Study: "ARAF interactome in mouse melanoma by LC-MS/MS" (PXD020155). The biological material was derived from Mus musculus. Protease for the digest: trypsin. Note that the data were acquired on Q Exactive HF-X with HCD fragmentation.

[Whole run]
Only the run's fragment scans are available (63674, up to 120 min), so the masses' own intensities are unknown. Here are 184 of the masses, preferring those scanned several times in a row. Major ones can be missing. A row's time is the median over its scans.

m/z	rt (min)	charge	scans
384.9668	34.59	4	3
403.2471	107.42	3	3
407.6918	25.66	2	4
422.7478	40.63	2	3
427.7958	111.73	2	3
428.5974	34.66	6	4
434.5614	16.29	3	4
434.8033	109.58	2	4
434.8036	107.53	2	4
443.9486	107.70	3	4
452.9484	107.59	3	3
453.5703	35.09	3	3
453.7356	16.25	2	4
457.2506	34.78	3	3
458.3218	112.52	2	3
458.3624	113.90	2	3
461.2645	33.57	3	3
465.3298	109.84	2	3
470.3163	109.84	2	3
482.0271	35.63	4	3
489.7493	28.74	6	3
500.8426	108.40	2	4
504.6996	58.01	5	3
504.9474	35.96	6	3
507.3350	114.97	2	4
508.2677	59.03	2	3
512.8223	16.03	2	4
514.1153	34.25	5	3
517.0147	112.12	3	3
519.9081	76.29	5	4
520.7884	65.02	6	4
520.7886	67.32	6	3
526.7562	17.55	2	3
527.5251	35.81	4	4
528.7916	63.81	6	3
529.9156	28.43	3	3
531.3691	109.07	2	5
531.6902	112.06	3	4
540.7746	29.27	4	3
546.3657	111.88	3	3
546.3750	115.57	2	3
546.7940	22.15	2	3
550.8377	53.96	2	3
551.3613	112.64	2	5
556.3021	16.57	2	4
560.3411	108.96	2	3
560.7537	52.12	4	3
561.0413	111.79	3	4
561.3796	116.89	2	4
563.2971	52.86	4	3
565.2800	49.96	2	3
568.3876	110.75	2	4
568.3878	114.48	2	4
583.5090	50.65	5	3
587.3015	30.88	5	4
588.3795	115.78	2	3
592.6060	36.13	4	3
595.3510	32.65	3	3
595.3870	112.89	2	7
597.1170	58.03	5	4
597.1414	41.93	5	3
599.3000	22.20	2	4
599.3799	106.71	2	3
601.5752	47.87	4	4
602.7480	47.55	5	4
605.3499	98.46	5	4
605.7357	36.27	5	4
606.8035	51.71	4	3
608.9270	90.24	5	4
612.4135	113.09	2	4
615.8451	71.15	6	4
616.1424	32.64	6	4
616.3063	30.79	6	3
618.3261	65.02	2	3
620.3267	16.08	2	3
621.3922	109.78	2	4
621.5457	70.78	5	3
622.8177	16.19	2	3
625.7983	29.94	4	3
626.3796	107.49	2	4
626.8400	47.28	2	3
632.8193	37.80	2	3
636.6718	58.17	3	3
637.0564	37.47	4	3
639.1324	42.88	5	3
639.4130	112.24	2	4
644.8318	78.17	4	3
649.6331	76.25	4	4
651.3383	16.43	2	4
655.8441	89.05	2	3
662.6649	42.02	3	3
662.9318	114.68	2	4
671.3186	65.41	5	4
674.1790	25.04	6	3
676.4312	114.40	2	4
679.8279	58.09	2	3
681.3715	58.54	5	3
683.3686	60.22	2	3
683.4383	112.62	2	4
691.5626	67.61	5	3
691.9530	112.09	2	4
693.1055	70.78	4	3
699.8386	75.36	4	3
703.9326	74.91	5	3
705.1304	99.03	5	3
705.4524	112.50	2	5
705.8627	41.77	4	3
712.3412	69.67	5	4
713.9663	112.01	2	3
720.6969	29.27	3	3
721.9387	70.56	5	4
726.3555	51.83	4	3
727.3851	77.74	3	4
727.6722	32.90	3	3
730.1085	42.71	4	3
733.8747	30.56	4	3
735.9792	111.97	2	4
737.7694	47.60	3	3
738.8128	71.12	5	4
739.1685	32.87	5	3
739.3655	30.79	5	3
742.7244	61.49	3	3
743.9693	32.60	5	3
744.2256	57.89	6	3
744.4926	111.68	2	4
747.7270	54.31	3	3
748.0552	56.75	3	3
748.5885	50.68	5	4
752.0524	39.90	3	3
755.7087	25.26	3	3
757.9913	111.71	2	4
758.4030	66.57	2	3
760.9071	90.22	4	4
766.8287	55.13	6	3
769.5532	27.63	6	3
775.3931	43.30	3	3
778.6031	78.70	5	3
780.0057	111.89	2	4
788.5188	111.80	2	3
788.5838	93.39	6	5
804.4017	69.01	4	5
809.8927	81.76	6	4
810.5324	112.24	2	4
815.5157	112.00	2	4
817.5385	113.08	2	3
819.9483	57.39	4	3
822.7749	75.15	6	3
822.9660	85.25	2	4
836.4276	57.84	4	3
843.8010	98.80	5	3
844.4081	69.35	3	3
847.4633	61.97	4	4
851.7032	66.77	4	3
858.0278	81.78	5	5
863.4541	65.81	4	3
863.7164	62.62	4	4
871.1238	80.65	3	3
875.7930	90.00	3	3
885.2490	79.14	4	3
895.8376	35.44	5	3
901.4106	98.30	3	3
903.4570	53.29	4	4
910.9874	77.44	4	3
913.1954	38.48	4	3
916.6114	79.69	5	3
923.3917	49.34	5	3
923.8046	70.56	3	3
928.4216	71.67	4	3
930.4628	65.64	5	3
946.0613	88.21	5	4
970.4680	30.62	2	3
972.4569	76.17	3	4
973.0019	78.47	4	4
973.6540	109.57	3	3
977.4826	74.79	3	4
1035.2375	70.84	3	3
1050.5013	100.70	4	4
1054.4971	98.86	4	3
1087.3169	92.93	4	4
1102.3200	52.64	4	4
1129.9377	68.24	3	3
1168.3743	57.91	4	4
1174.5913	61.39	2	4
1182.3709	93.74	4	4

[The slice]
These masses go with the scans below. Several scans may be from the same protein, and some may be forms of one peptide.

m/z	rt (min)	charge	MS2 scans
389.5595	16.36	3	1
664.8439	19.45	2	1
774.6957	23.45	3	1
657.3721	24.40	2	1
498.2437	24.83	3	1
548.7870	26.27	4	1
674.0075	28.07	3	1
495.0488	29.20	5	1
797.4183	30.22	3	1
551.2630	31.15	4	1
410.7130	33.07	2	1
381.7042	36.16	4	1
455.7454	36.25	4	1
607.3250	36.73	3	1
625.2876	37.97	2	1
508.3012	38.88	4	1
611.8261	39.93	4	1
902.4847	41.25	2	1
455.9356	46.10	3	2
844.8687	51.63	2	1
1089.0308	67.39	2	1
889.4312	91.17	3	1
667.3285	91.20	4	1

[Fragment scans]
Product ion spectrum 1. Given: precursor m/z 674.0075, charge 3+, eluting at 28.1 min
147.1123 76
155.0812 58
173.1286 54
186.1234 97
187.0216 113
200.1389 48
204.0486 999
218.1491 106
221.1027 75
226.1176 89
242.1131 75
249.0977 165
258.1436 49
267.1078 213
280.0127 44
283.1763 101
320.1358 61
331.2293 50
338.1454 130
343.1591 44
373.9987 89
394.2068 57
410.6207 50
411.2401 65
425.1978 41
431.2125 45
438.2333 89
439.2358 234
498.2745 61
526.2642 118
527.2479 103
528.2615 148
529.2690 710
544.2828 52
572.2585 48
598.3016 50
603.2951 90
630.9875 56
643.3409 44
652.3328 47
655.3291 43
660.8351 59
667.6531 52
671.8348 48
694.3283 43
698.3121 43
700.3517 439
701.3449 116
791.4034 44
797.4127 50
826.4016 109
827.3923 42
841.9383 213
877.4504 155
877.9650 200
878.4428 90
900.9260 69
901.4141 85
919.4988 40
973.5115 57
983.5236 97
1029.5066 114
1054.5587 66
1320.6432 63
Explained peaks: 147.1123 y1, 249.0977 b2-H2O, 258.1436 y2-H2O, 267.1078 b2, 320.1358 b3-H2O, 338.1454 b3, 431.2125 b8-NH3(2+), 544.2828 b10-H2O(2+), 603.2951 y5, 630.9875 y17(3+), 660.8351 b12(2+), 700.3517 y6, 791.4034 b7, 841.9383 y15(2+), 877.4504 y16(2+), 878.4428 b8, 973.5115 b9-H2O, 1320.6432 b12
Best match: EHAPIRSSLNSQPPTEEK
Est. probability: 0.90

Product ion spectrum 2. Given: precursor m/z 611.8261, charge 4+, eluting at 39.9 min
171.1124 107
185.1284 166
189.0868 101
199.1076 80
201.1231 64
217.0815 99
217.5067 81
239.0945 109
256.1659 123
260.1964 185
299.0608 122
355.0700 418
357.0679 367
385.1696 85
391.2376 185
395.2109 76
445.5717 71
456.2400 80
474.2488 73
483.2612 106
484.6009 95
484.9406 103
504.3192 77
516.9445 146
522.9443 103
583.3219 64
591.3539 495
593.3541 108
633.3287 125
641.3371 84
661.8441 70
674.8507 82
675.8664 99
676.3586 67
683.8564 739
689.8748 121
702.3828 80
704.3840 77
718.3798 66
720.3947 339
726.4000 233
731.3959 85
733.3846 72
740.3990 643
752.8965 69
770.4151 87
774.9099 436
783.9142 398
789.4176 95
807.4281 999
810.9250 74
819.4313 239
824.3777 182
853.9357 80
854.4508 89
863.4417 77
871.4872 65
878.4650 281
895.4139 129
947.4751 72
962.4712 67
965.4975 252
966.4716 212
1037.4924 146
Explained peaks: 171.1124 a2, 189.0868 int. SE-CO, 199.1076 b2, 201.1231 int. LS, 217.0815 int. SE, 260.1964 y2, 385.1696 b4, 391.2376 y3, 395.2109 y7-H2O(2+), 456.2400 b13(3+), 474.2488 y9-H2O(2+), 504.3192 y4, 522.9443 b15(3+), 591.3539 y5, 674.8507 b13-H2O(2+), 683.8564 b13(2+), 702.3828 y6-H2O, 720.3947 y6, 731.3959 b14-H2O(2+), 740.3990 b14(2+), 774.9099 b15-H2O(2+), 783.9142 b15(2+), 789.4176 y7-H2O, 807.4281 y7, 810.9250 b16-NH3(2+), 819.4313 b16(2+), 853.9357 b17-H2O(2+), 878.4650 y8, 962.4712 b19-NH3(2+), 965.4975 y9
Best match: TPADQKKPRGTEGLSASESLMLK
Est. probability: 0.99

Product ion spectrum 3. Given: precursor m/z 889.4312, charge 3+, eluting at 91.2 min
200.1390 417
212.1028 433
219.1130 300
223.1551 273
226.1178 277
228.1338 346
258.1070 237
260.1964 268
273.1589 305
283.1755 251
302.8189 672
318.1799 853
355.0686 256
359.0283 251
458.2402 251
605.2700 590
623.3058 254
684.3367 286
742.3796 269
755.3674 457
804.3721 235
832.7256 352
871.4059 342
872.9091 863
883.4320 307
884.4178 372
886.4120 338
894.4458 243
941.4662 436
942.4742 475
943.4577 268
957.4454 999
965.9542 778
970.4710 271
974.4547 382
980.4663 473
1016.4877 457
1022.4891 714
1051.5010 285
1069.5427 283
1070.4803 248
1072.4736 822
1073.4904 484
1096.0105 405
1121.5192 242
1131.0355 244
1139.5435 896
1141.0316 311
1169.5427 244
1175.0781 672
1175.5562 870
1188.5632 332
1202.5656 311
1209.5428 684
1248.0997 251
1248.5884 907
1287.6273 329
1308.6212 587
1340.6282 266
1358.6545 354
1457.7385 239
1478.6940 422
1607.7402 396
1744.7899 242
Explained peaks: 219.1130 int. FA, 260.1964 y2, 318.1799 b3, 458.2402 b5-H2O, 605.2700 y11(2+), 623.3058 b11(2+), 684.3367 y6, 755.3674 y7, 804.3721 y15(2+), 832.7256 y22(3+), 872.9091 y16(2+), 883.4320 parent-H2O(3+), 886.4120 y8, 957.4454 y9, 965.9542 y17(2+), 1022.4891 y18(2+), 1072.4736 y10, 1096.0105 y19(2+), 1121.5192 b21-H2O(2+), 1131.0355 y20-NH3(2+), 1139.5435 y20(2+), 1175.0781 y21(2+), 1188.5632 b10, 1209.5428 y11, 1248.5884 y22(2+), 1308.6212 y12, 1457.7385 b13, 1478.6940 y14, 1607.7402 y15, 1744.7899 y16
Best match: AVFASFLWHEGIVHDAMACSSFLK
Est. probability: 0.99

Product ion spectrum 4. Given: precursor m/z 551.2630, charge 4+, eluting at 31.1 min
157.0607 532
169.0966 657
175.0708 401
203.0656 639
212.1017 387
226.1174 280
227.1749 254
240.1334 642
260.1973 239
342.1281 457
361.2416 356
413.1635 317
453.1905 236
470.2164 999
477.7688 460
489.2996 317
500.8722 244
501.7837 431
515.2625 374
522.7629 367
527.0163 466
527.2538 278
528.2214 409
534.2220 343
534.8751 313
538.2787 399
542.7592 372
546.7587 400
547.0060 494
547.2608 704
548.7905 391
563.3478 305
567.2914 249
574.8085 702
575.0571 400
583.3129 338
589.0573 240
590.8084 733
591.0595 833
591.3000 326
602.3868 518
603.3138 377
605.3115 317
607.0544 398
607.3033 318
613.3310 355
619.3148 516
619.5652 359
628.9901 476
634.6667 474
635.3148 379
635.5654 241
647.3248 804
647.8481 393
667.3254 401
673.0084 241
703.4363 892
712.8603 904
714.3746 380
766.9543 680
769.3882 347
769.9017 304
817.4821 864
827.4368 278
Explained peaks: 175.0708 a2, 203.0656 b2, 260.1973 y2, 361.2416 y3, 470.2164 b9-H3PO4(2+), 477.7688 y8(2+), 489.2996 y4, 534.2220 b14(3+), 546.7587 parent-H2O(4+), 547.0060 parent-NH3(4+), 547.2608 parent-NH3(4+) M+1, 574.8085 y10-NH3(2+), 583.3129 y10(2+), 602.3868 y5, 667.3254 y17(3+), 703.4363 y6, 817.4821 y7
Best match: SDSHSRSLS[+79.9663]PNHNTLQTLK
Est. probability: 0.50
Not ruled out: SDSHSRS[+79.9663]LSPNHNTLQTLK, probability 0.15; SDSHS[+79.9663]RSLSPNHNTLQTLK, probability 0.15; SDS[+79.9663]HSRSLSPNHNTLQTLK, probability 0.10
The site of the modification is ambiguous.

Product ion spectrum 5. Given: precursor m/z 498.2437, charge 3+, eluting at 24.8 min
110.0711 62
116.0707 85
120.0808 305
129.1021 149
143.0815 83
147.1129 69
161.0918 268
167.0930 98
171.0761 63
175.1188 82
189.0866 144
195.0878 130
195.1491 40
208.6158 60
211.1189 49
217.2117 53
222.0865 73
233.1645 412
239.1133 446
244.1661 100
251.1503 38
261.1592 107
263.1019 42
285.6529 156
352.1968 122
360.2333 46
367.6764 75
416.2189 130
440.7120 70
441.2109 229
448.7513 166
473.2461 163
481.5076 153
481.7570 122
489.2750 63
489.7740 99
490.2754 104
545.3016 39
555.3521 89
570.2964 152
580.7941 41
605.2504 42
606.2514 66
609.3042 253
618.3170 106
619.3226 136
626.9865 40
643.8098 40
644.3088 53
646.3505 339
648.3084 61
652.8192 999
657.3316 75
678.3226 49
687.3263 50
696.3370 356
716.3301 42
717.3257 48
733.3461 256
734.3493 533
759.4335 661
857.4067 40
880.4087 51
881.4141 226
Explained peaks: 120.0808 imm F, 161.0918 a2, 171.0761 b2-H2O, 175.1188 y1, 189.0866 b2, 208.6158 y4(2+), 285.6529 y6(2+), 473.2461 y5, 570.2964 y6, 580.7941 y11(2+), 609.3042 y12(2+), 643.8098 y13-H2O(2+), 644.3088 y13-NH3(2+), 652.8192 y13(2+), 657.3316 y7, 687.3263 y14-H2O(2+), 696.3370 y14(2+), 857.4067 y9
Best match: TSSGFRAESPGPGSR
Est. probability: 0.99

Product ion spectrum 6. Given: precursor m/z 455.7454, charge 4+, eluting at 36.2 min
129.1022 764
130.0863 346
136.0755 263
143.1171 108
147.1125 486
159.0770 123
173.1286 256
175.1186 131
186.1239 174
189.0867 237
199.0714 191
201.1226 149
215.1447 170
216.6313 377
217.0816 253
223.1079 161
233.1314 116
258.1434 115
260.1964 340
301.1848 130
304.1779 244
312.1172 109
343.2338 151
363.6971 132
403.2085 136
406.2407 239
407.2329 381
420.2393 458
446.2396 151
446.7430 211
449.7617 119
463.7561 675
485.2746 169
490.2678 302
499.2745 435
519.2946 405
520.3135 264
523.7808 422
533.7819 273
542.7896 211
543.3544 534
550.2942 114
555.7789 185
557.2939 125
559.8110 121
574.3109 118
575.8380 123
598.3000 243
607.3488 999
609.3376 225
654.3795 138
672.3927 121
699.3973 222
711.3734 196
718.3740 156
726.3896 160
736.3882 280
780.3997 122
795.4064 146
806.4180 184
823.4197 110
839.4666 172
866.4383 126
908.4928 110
Explained peaks: 129.1022 y1-H2O, 130.0863 y1-NH3, 147.1125 y1, 159.0770 int. GT, 173.1286 int. LS-CO, 189.0867 int. SE-CO, 199.0714 int. SE-H2O, 201.1226 int. LS, 217.0816 int. SE, 258.1434 int. GLS, 260.1964 y2, 304.1779 y5(2+), 343.2338 y3-CH4SO, 363.6971 b7(2+), 403.2085 y7-H2O(2+), 407.2329 y3, 420.2393 b8(2+), 463.7561 b9(2+), 490.2678 b10-H2O(2+), 499.2745 b10(2+), 520.3135 y4, 533.7819 b11-H2O(2+), 542.7896 b11(2+), 598.3000 b12-H2O(2+), 607.3488 y5, 672.3927 y6-CH4SO, 718.3740 y6-H2O, 726.3896 b7, 736.3882 y6, 823.4197 y7, 839.4666 b8, 908.4928 b9-H2O
Best match: KPRGTEGLSASESLM[+15.9949]LK
Est. probability: 0.99

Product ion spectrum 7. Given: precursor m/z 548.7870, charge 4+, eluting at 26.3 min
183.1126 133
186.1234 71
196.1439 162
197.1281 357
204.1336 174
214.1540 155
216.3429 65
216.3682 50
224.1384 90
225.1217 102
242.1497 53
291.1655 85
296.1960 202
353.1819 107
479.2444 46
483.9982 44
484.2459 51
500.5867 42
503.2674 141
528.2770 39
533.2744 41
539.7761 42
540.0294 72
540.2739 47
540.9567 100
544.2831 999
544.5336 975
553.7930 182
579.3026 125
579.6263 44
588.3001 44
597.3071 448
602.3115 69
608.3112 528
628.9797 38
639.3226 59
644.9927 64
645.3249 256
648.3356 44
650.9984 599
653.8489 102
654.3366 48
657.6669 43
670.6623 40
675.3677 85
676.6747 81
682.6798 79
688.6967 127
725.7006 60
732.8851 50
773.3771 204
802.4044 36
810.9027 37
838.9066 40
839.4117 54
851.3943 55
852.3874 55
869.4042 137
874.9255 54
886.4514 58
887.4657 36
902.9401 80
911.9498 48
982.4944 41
Explained peaks: 186.1234 y2-H2O, 197.1281 int. PV, 204.1336 y2, 214.1540 a2, 224.1384 b2-H2O, 225.1217 b2-NH3, 242.1497 b2, 291.1655 y3, 353.1819 b3-NH3, 479.2444 y5, 503.2674 y10(2+), 540.9567 y16(3+), 544.2831 parent-H2O(4+), 544.5336 parent-NH3(4+), 553.7930 y11(2+), 579.3026 y17(3+), 588.3001 y12-H2O(2+), 597.3071 y12(2+), 608.3112 y18(3+), 650.9984 y19(3+), 653.8489 y13(2+), 675.3677 y7, 682.6798 b20(3+), 688.6967 y20(3+), 732.8851 y15(2+), 869.4042 b8-NH3, 982.4944 b9-NH3
Best match: QLQSDRGTISTSSRPVSTSGK
Est. probability: 0.99

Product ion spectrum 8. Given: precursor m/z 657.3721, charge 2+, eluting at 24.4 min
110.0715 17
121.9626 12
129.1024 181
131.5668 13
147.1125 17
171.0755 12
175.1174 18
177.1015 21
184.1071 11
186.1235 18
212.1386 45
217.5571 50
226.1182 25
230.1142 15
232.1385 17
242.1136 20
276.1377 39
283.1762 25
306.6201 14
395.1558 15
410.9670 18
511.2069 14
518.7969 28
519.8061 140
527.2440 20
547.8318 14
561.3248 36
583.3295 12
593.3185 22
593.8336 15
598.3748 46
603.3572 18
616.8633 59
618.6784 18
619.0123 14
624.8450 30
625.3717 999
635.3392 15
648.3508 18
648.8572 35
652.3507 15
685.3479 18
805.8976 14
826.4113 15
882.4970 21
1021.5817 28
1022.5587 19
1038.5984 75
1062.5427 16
Explained peaks: 175.1174 y1, 212.1386 b2-CH4SO, 232.1385 y2, 276.1377 b2, 519.8061 y9(2+), 561.3248 y10-CH4SO(2+), 593.3185 y10(2+), 598.3748 y5, 625.3717 parent-CH4SO(2+), 648.8572 parent-NH3(2+), 1021.5817 y9-NH3, 1038.5984 y9
Best match: KM[+15.9949]PLTEPLRGR
Est. probability: 0.98

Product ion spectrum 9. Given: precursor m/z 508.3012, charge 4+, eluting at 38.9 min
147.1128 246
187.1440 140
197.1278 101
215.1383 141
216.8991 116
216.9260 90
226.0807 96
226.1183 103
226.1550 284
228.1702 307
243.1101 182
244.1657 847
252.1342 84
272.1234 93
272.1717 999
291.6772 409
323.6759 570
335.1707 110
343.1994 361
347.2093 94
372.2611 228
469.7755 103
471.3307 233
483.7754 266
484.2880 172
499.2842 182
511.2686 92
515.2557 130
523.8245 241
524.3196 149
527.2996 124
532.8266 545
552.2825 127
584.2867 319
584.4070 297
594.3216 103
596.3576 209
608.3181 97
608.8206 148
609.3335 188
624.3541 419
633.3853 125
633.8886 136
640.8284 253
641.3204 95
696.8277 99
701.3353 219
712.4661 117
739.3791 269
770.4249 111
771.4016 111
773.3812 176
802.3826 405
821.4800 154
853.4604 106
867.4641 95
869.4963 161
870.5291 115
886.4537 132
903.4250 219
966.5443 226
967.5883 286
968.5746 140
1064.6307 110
Explained peaks: 147.1128 y1, 226.1550 y2-H2O, 228.1702 b2, 244.1657 y2, 252.1342 int. PPG, 343.1994 b3, 372.2611 y3, 471.3307 y4, 483.7754 b9(2+), 511.2686 int. PPKGM, 523.8245 y10-H2O(2+), 524.3196 y10-NH3(2+), 527.2996 int. PKGMI, 532.8266 y10(2+), 584.4070 y5, 594.3216 int. PPGTQL, 596.3576 b17(3+), 609.3335 b12(2+), 624.3541 int. PPKGMI, 712.4661 y6, 853.4604 b8, 870.5291 y8, 966.5443 b9, 967.5883 y9, 1064.6307 y10
Best match: VKDPPKGMIPPGTQLVKPK
Est. probability: 0.99

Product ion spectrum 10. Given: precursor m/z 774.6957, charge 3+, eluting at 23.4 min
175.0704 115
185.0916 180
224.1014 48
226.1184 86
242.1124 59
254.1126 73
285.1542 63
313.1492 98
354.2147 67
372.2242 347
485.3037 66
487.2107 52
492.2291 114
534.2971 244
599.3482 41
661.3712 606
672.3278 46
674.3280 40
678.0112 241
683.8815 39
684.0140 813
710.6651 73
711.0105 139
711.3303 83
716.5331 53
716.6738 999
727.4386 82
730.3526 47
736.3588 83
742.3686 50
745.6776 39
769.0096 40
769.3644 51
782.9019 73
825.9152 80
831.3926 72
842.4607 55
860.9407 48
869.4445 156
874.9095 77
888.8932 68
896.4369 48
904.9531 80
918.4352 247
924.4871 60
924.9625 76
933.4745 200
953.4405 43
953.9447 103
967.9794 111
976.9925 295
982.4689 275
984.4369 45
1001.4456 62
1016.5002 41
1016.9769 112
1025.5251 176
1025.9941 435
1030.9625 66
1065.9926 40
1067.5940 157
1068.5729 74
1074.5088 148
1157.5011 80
Explained peaks: 175.0704 b2, 185.0916 int. SP, 224.1014 int. PSG-H2O, 226.1184 int. PQ, 242.1124 int. PSG, 254.1126 b3-H2O, 313.1492 int. PSGA, 354.2147 y3-H2O, 372.2242 y3, 485.3037 y4, 487.2107 b6, 492.2291 b11-H2O(2+), 534.2971 y9(2+), 599.3482 y5, 716.6738 y20(3+), 727.4386 y6, 745.6776 y21(3+), 769.0096 parent-NH3(3+), 825.9152 y15-H3PO4(2+), 831.3926 y14(2+), 842.4607 y7, 869.4445 y16-H3PO4(2+), 874.9095 y15(2+), 896.4369 b10-H2O, 904.9531 y17-H3PO4(2+), 918.4352 y16(2+), 933.4745 y18-H3PO4(2+), 953.9447 y17(2+), 976.9925 y19-H3PO4(2+), 982.4689 y18(2+), 984.4369 b11-NH3, 1001.4456 b11, 1016.9769 y19-H2O(2+), 1025.5251 y20-H3PO4(2+), 1025.9941 y19(2+), 1065.9926 y20-NH3(2+), 1067.5940 y9, 1074.5088 y20(2+), 1157.5011 b13-H3PO4
Best match: SSPSGASSPRSSS[+79.9663]PQDKNLPQK
Est. probability: 0.55
Not ruled out: SSPSGASSPRS[+79.9663]SSPQDKNLPQK, probability 0.20; SSPSGASSPRSS[+79.9663]SPQDKNLPQK, probability 0.10; SSPSGASS[+79.9663]PRSSSPQDKNLPQK, probability 0.05
The site of the modification is ambiguous.

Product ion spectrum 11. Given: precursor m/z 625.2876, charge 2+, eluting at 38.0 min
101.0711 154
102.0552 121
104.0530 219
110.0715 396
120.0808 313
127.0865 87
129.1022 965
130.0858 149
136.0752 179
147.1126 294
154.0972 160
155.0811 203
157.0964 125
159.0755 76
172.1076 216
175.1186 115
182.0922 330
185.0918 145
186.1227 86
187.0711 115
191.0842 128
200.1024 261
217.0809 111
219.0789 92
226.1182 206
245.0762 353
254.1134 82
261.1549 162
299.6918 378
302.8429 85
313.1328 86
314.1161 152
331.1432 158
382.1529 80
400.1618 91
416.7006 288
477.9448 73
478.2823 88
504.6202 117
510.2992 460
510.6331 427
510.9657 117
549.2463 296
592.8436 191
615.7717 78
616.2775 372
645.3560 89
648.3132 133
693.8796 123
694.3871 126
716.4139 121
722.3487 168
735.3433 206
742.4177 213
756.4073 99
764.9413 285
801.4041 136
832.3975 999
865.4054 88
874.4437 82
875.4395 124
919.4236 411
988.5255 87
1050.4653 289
Explained peaks: 101.0711 a1, 102.0552 imm E, 104.0530 imm M, 172.1076 a2, 175.1186 y1, 182.0922 b2-H2O, 200.1024 b2, 313.1328 b3-H2O, 314.1161 b3-NH3, 331.1432 b3, 400.1618 b4-H2O, 416.7006 y8(2+), 549.2463 y5, 616.2775 parent-H2O(2+), 648.3132 y6, 735.3433 y7, 832.3975 y8, 919.4236 y9, 1050.4653 y10
Best match: QAMSPSVAECAR
Est. probability: 0.99

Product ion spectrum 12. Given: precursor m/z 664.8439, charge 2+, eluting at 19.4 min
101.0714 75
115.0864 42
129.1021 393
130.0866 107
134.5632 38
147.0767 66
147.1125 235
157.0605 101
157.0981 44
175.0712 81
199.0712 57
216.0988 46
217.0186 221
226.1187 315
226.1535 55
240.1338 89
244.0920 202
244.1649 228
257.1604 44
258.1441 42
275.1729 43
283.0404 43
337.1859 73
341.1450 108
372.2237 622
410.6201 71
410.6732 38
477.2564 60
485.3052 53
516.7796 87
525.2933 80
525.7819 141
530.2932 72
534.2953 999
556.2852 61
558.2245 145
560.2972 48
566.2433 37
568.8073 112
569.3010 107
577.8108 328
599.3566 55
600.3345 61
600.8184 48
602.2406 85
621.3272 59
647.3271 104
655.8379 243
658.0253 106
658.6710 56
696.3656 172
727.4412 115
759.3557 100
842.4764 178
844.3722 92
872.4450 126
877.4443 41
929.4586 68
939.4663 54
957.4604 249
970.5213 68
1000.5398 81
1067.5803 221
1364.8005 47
Explained peaks: 101.0714 imm Q, 129.1021 y1-H2O, 130.0866 y1-NH3, 147.0767 a2, 147.1125 y1, 157.0605 b2-H2O, 175.0712 b2, 226.1187 int. PQ, 244.0920 b3-H2O, 257.1604 y2-H2O, 258.1441 y2-NH3, 275.1729 y2, 341.1450 b4-H2O, 372.2237 y3, 477.2564 y8-NH3(2+), 485.3052 y4, 525.2933 y9-H2O(2+), 525.7819 y9-NH3(2+), 534.2953 y9(2+), 568.8073 y10-H2O(2+), 569.3010 y10-NH3(2+), 577.8108 y10(2+), 599.3566 y5, 602.2406 b6, 621.3272 y11(2+), 655.8379 parent-H2O(2+), 696.3656 int. PQDKNL, 727.4412 y6, 842.4764 y7, 844.3722 b8, 957.4604 b9, 970.5213 y8, 1067.5803 y9
Best match: SSSPQDKNLPQK
Est. probability: 0.99

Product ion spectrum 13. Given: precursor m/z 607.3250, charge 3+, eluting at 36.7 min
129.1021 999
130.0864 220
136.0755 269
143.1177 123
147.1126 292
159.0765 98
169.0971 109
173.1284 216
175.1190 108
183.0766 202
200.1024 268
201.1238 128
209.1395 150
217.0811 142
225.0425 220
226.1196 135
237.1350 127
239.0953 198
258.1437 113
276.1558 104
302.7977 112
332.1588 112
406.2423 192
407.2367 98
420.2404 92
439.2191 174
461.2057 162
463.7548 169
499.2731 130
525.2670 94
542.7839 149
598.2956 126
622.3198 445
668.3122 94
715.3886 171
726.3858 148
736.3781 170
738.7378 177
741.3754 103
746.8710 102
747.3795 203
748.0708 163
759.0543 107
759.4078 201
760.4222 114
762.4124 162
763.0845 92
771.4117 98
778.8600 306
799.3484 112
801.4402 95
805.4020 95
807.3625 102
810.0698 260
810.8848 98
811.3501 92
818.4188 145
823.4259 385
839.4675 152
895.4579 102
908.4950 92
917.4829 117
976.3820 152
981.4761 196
Same neutral mass as scan 6, at another charge and at about the same time. Recurring here: scan 6's b8(2+), b9(2+), b10(2+), b11(2+), y1, y3, y6 and y7.
Explained peaks: 129.1021 y1-H2O, 130.0864 y1-NH3, 147.1126 y1, 258.1437 int. GLS, 407.2367 y3, 420.2404 b8(2+), 439.2191 y8-NH3(2+), 463.7548 b9(2+), 499.2731 b10(2+), 542.7839 b11(2+), 598.2956 b12-H2O(2+), 726.3858 b7, 736.3781 y6, 805.4020 y7-H2O, 823.4259 y7, 839.4675 b8, 908.4950 b9-H2O, 981.4761 y9
Best match: KPRGTEGLSASESLM[+15.9949]LK
Est. probability: 0.90

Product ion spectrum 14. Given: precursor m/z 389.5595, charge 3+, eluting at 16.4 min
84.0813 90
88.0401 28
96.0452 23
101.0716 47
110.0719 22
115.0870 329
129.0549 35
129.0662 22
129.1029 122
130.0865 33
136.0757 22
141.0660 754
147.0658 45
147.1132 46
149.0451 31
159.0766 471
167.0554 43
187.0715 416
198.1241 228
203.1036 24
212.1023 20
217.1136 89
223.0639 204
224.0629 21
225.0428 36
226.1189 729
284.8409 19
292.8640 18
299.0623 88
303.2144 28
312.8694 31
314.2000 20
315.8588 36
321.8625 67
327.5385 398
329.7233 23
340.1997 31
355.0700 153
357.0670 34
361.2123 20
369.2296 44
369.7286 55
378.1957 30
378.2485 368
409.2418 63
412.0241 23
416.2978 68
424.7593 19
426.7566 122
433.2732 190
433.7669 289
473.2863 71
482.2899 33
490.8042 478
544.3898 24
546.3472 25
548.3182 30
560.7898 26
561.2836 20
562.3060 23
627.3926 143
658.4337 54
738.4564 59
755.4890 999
Explained peaks: 84.0813 imm K-NH3, 88.0401 imm D, 101.0716 imm Q, 129.1029 y1-H2O, 130.0865 y1-NH3, 147.1132 y1, 159.0766 a2, 187.0715 b2, 198.1241 int. PQ-CO, 212.1023 int. PN, 226.1189 int. PQ, 303.2144 y2, 327.5385 y8(3+), 329.7233 y5(2+), 340.1997 int. PNK, 378.2485 y6(2+), 416.2978 y3, 433.7669 y7-NH3(2+), 482.2899 y8-NH3(2+), 490.8042 y8(2+), 544.3898 y4, 548.3182 y9(2+), 658.4337 y5, 738.4564 y6-NH3, 755.4890 y6
Best match: ADPQPNKIRK
Est. probability: 0.99

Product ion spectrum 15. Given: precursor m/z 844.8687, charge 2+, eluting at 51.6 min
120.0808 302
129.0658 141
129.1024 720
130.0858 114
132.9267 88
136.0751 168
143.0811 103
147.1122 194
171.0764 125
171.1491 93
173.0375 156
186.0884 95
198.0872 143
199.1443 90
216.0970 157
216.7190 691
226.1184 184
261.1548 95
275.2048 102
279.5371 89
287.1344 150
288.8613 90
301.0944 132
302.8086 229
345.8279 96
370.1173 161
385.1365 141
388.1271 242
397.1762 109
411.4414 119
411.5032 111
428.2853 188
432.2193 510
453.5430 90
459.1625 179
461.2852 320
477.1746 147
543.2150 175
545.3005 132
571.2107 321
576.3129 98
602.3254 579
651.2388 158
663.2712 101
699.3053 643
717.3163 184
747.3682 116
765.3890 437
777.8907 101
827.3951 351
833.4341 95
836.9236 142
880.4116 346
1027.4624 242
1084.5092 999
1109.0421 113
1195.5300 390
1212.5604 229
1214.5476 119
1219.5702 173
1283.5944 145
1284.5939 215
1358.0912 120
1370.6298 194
Explained peaks: 120.0808 imm F, 129.0658 b2, 129.1024 y1-H2O, 130.0858 y1-NH3, 136.0751 imm Y, 147.1122 y1, 186.0884 int. QG, 198.0872 b3-H2O, 216.0970 b3, 261.1548 y2, 287.1344 int. SAQ, 301.0944 b4-H2O, 388.1271 b5-H2O, 432.2193 y4, 459.1625 b6-H2O, 477.1746 b6, 545.3005 y5, 602.3254 y6, 765.3890 y7, 880.4116 y8, 1084.5092 y10, 1195.5300 y11-NH3, 1212.5604 y11, 1283.5944 y12, 1284.5939 y12 M+1, 1370.6298 y13
Best match: GASCSAQGFDYGLGNNK
Est. probability: 0.99

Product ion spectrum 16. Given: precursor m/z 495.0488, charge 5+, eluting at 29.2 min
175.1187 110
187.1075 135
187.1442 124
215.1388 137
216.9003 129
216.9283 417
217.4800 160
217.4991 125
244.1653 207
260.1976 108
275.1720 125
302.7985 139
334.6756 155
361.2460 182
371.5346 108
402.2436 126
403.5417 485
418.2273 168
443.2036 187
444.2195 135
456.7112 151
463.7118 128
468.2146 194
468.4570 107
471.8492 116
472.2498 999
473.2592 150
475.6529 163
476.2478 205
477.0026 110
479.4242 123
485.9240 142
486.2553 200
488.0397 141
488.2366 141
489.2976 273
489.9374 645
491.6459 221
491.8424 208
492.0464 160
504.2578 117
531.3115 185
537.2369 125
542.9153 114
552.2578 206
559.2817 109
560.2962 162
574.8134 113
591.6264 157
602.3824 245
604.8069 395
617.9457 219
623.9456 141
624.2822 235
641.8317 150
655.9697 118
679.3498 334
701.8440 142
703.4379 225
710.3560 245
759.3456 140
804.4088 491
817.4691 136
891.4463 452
Explained peaks: 260.1976 y2, 361.2460 y3, 472.2498 b4, 489.2976 y4, 491.6459 parent-NH3(5+), 491.8424 parent-NH3(5+) M+1, 492.0464 parent-NH3(5+) M+2, 552.2578 b14(3+), 559.2817 b5, 574.8134 y10-NH3(2+), 602.3824 y5, 604.8069 b11-H3PO4(2+), 623.9456 b16(3+), 624.2822 b16(3+) M+1, 703.4379 y6, 710.3560 b13-H3PO4(2+), 759.3456 b13(2+), 817.4691 y7
Best match: LRSDSHSRSLS[+79.9663]PNHNTLQTLK
Est. probability: 0.70
Not ruled out: LRSDSHSRS[+79.9663]LSPNHNTLQTLK, probability 0.15; LRSDSHS[+79.9663]RSLSPNHNTLQTLK, probability 0.10
The site of the modification is ambiguous.

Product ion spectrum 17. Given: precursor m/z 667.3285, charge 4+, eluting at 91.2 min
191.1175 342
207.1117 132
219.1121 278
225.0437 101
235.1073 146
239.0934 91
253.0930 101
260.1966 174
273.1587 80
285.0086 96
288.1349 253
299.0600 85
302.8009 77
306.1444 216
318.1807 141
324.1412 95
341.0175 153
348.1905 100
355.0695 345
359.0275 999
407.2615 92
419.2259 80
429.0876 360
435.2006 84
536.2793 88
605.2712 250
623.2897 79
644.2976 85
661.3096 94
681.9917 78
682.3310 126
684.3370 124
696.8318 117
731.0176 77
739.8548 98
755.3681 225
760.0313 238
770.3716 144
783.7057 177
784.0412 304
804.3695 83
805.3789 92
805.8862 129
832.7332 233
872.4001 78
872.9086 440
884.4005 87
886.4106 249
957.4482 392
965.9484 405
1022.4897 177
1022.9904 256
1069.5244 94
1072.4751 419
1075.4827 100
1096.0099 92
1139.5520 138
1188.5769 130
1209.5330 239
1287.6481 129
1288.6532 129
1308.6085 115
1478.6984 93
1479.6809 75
Same neutral mass as scan 3, in a different charge state and at about the same time. Recurring here: that scan's y14, y15(2+), y16(2+), y17(2+), y18(2+), y19(2+), y20(2+) and y22(3+).
Explained peaks: 191.1175 int. FA-CO, 207.1117 int. SF-CO, 219.1121 int. FA, 235.1073 int. SF, 253.0930 int. HD, 260.1966 y2, 288.1349 int. FAS-H2O, 306.1444 int. FAS, 318.1807 b3, 324.1412 int. WH, 348.1905 int. SFL, 407.2615 y3, 419.2259 int. ASFL, 435.2006 y8-NH3(2+), 605.2712 y11(2+), 644.2976 y17(3+), 681.9917 y18(3+), 682.3310 y18(3+) M+1, 684.3370 y6, 731.0176 y19(3+), 739.8548 y14(2+), 755.3681 y7, 760.0313 y20(3+), 783.7057 y21(3+), 784.0412 y21(3+) M+1, 804.3695 y15(2+), 832.7332 y22(3+), 872.9086 y16(2+), 886.4106 y8, 957.4482 y9, 965.9484 y17(2+), 1022.4897 y18(2+), 1022.9904 y18(2+) M+1, 1072.4751 y10, 1096.0099 y19(2+), 1139.5520 y20(2+), 1188.5769 b10, 1209.5330 y11, 1308.6085 y12, 1478.6984 y14
Best match: AVFASFLWHEGIVHDAMACSSFLK
Est. probability: 0.99

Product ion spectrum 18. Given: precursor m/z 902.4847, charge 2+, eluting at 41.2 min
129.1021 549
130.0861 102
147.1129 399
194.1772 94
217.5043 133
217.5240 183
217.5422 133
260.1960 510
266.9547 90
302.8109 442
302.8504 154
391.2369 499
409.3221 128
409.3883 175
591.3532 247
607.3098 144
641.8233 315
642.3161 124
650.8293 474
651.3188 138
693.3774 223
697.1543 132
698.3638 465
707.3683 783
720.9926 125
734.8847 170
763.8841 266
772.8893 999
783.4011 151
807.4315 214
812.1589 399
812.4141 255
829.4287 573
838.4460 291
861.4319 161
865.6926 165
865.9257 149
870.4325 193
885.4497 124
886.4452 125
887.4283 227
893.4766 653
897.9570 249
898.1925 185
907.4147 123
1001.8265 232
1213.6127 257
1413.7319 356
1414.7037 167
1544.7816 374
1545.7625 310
Against scan 6, this peptide measures about 16.00 Da lighter. Shared peaks include that scan's y1 and y2. Moved by the same mass: that scan's y3 to 391.2369, y5 to 591.3532, y7 to 807.4315.
Explained peaks: 129.1021 y1-H2O, 130.0861 y1-NH3, 147.1129 y1, 260.1960 y2, 391.2369 y3, 591.3532 y5, 607.3098 b12(2+), 641.8233 b13-H2O(2+), 642.3161 b13-NH3(2+), 650.8293 b13(2+), 698.3638 b14-H2O(2+), 707.3683 b14(2+), 763.8841 b15-H2O(2+), 772.8893 b15(2+), 807.4315 y7, 829.4287 b16(2+), 838.4460 y16(2+), 861.4319 y8-NH3, 893.4766 parent-H2O(2+), 1213.6127 b12, 1413.7319 b14, 1544.7816 b15
Best match: KPRGTEGLSASESLMLK
Est. probability: 0.90

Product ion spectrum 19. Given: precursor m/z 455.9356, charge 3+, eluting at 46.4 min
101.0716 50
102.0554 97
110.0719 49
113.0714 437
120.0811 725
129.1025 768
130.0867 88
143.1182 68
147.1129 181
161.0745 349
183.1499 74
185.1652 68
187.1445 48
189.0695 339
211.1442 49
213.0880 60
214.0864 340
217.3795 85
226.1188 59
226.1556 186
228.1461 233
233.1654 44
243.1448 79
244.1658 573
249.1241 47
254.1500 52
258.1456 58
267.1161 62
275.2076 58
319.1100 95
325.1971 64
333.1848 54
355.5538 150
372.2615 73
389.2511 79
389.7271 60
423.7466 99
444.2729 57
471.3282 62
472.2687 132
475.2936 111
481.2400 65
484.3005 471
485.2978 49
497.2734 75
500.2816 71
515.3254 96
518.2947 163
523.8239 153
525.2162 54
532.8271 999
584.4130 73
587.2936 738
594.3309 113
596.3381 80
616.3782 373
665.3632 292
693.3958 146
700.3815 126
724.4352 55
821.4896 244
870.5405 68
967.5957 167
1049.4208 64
Compared with scan 9, the neutral mass is about 664.39 Da lighter. The peaks in common include that scan's y1, y2, y3, y4, y5, y8, y9 and y10(2+). Shifted by that mass: scan 9's b8 to 189.0695 (b2 here).
Explained peaks: 101.0716 imm Q, 129.1025 y1-H2O, 130.0867 y1-NH3, 147.1129 y1, 161.0745 a2, 189.0695 b2, 226.1556 y2-H2O, 244.1658 y2, 355.5538 y10(3+), 372.2615 y3, 471.3282 y4, 475.2936 y9-H2O(2+), 481.2400 int. PPGTQ, 484.3005 y9(2+), 497.2734 int. PGTQL, 523.8239 y10-H2O(2+), 532.8271 y10(2+), 584.4130 y5, 596.3381 int. PGTQLV, 870.5405 y8, 967.5957 y9
Best match: GMIPPGTQLVKPK
Est. probability: 0.99
Probable co-eluting peptide: RAPFDLFENKK, 3+, precursor 455.58. Ions: 228.1461 b2, 275.2076 y2, 325.1971 b3, 389.2511 y3, 472.2687 b4, 518.2947 y4, 587.2936 b5, 665.3632 y5, 700.3815 b6

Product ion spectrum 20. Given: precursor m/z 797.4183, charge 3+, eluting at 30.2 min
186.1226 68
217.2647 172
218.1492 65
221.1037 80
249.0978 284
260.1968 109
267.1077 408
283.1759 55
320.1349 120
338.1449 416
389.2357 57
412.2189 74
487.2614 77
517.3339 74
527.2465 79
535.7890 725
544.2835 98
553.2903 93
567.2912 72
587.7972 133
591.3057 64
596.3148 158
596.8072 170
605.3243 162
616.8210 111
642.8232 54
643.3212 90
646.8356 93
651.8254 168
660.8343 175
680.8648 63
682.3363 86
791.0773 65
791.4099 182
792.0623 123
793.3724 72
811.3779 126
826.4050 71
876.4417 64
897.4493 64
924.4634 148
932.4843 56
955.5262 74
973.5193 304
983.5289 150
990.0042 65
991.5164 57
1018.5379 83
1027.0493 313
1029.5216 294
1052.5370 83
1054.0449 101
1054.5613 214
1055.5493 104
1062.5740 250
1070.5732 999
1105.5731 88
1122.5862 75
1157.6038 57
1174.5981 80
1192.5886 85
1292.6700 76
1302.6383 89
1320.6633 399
Against scan 1, the neutral mass is about 370.23 Da heavier. Shared peaks include that scan's b2, b3, b7, b12 and b12(2+). Shifted by that mass, divided by the ion's charge: scan 1's y1 to 517.3339 (y4 here), y5 to 973.5193 (y8 here), y6 to 1070.5732 (y9 here), y15(2+) to 1027.0493 (y18(2+) here), y16(2+) to 1062.5740 (y19(2+) here).
Explained peaks: 249.0978 b2-H2O, 260.1968 y2, 267.1077 b2, 320.1349 b3-H2O, 338.1449 b3, 389.2357 y3, 487.2614 y8(2+), 517.3339 y4, 535.7890 y9(2+), 544.2835 b10-H2O(2+), 553.2903 b10(2+), 587.7972 b11-H2O(2+), 591.3057 y10-NH3(2+), 596.8072 b11(2+), 651.8254 b12-H2O(2+), 660.8343 b12(2+), 682.3363 int. PPTEEK, 791.4099 b7, 973.5193 y8, 1018.5379 y18-NH3(2+), 1027.0493 y18(2+), 1054.0449 y19-NH3(2+), 1062.5740 y19(2+), 1070.5732 y9, 1105.5731 b10, 1174.5981 b11-H2O, 1292.6700 a12, 1320.6633 b12
Best match: EHAPIRSSLNSQPPTEEKEIK
Est. probability: 0.99

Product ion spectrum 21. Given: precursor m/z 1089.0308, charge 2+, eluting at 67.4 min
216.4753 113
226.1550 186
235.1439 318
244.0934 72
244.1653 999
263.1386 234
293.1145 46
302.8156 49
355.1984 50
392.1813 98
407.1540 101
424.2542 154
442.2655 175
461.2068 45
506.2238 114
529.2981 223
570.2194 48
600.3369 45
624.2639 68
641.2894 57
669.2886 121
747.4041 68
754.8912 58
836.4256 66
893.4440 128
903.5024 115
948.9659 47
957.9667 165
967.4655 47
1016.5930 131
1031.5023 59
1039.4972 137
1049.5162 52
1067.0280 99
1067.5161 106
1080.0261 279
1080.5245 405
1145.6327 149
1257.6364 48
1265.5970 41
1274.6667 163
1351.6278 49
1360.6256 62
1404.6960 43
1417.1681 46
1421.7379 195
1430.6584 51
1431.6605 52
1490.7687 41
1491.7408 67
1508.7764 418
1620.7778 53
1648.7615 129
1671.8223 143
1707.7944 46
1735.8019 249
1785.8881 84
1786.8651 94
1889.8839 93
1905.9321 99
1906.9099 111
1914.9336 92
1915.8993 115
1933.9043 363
Explained peaks: 226.1550 y2-H2O, 235.1439 a2, 244.0934 int. EN, 244.1653 y2, 263.1386 b2, 293.1145 int. YE, 392.1813 b3, 407.1540 int. YEN, 424.2542 y4-H2O, 442.2655 y4, 506.2238 b4, 529.2981 y5, 570.2194 int. YENY, 600.3369 y6, 641.2894 a5, 669.2886 b5, 747.4041 y7, 754.8912 y13(2+), 836.4256 y14(2+), 893.4440 y15(2+), 903.5024 y8, 948.9659 y16-H2O(2+), 957.9667 y16(2+), 1016.5930 y9, 1039.4972 y17(2+), 1080.0261 parent-H2O(2+), 1080.5245 parent-NH3(2+), 1145.6327 y10, 1257.6364 y11-NH3, 1274.6667 y11, 1421.7379 y12, 1430.6584 b11, 1431.6605 b11 M+1, 1490.7687 y13-H2O, 1491.7408 y13-NH3, 1508.7764 y13, 1620.7778 a13, 1648.7615 b13, 1671.8223 y14, 1707.7944 a14, 1735.8019 b14, 1785.8881 y15, 1914.9336 y16, 1915.8993 b16-H2O, 1933.9043 b16
Best match: VYENYSFEELRFASPTPK
Est. probability: 0.99

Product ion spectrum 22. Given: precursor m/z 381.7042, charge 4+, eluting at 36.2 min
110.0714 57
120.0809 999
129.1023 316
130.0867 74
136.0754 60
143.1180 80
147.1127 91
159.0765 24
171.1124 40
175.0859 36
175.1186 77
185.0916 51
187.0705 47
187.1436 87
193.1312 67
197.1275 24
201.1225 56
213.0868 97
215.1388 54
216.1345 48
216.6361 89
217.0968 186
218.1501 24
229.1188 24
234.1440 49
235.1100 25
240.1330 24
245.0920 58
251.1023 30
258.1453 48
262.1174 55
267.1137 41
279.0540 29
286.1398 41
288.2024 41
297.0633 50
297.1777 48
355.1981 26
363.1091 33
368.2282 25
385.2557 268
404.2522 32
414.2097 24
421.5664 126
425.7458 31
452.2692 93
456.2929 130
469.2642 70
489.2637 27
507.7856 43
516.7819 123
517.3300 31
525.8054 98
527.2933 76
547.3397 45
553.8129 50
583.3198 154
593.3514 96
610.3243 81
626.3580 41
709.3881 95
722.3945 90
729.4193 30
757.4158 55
Explained peaks: 110.0714 imm H, 120.0809 imm F, 175.1186 y1, 185.0916 int. PD-CO, 193.1312 y3(2+), 201.1225 int. LS, 213.0868 int. PD, 216.1345 int. SK, 229.1188 int. DL, 240.1330 int. KE-H2O, 245.0920 b2-NH3, 258.1453 int. KE, 262.1174 b2, 288.2024 y2, 297.1777 y5(2+), 368.2282 y3-NH3, 385.2557 y3, 421.5664 y11(3+), 425.7458 y7(2+), 456.2929 y4, 469.2642 y8(2+), 525.8054 y9(2+), 583.3198 y10(2+), 593.3514 y5, 722.3945 y6
Best match: FNPDLSKEHAPIR
Est. probability: 0.99

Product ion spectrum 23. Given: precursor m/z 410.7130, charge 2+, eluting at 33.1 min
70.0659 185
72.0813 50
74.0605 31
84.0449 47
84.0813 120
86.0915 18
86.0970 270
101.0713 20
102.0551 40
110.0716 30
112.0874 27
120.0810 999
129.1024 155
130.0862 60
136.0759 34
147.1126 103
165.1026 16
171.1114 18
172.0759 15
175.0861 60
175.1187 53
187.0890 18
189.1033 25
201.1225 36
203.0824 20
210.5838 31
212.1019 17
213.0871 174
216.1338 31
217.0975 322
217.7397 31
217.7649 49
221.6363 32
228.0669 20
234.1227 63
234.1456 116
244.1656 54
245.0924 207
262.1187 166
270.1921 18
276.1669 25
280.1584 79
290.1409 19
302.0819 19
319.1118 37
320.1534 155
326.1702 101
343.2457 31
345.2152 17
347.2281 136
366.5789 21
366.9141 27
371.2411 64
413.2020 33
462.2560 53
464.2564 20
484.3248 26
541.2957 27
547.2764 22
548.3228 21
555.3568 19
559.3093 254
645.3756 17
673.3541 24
Explained peaks: 70.0659 imm P, 84.0813 imm K-NH3, 86.0970 imm L/I, 120.0810 imm F, 129.1024 y1-H2O, 130.0862 y1-NH3, 147.1126 y1, 201.1225 int. LS, 212.1019 int. NP, 213.0871 int. PD, 216.1338 y2-H2O, 234.1227 a2, 234.1456 y2, 245.0924 b2-NH3, 262.1187 b2, 280.1584 y5(2+), 326.1702 int. PDL, 347.2281 y3, 413.2020 int. PDLS, 462.2560 y4, 541.2957 y5-H2O, 559.3093 y5, 673.3541 y6
Best match: FNPDLSK
Est. probability: 0.99

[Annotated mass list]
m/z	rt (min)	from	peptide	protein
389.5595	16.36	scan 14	ADPQPNKIRK	Mycbp2
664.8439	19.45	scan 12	SSSPQDKNLPQK	Mycbp2
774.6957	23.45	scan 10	SSPSGASSPRSSS[+79.9663]PQDKNLPQK (site uncertain)	Mycbp2
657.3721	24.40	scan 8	KM[+15.9949]PLTEPLRGR	Mycbp2
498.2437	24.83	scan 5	TSSGFRAESPGPGSR	Mycbp2
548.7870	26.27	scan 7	QLQSDRGTISTSSRPVSTSGK	Mycbp2
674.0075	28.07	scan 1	EHAPIRSSLNSQPPTEEK	Mycbp2
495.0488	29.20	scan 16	LRSDSHSRSLS[+79.9663]PNHNTLQTLK (site uncertain)	Mycbp2
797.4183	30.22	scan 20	EHAPIRSSLNSQPPTEEKEIK	Mycbp2
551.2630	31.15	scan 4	SDSHSRSLS[+79.9663]PNHNTLQTLK (site uncertain)	Mycbp2
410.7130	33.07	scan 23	FNPDLSK	Mycbp2
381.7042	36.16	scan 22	FNPDLSKEHAPIR	Mycbp2
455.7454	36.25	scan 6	KPRGTEGLSASESLM[+15.9949]LK	Mycbp2
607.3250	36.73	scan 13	KPRGTEGLSASESLM[+15.9949]LK	Mycbp2
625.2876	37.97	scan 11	QAMSPSVAECAR	Mycbp2
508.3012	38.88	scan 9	VKDPPKGMIPPGTQLVKPK	Mycbp2
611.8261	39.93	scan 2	TPADQKKPRGTEGLSASESLMLK	Mycbp2
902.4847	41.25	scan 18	KPRGTEGLSASESLMLK	Mycbp2
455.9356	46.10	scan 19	GMIPPGTQLVKPK	Mycbp2
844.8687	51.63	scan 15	GASCSAQGFDYGLGNNK	Mycbp2
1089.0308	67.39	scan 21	VYENYSFEELRFASPTPK	Mycbp2
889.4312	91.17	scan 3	AVFASFLWHEGIVHDAMACSSFLK	Mycbp2
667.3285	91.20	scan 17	AVFASFLWHEGIVHDAMACSSFLK	Mycbp2

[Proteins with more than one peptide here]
- Scans 1, 2, 3, 4, 5, 6, 7, 8, 9, 10, 11, 12, 13, 14, 15, 16, 17, 18, 19, 20, 21, 22 and 23: 20 peptides of E3 ubiquitin-protein ligase MYCBP2 (Mycbp2, Q7TPH6). These scans cover residues 2373-2390, 2437-2465, 2717-2733, 2783-2803, 2823-2845, 2851-2871, 2876-2890, 2904-2925, 2957-2967 and 3093-3156 of its 4749 residues.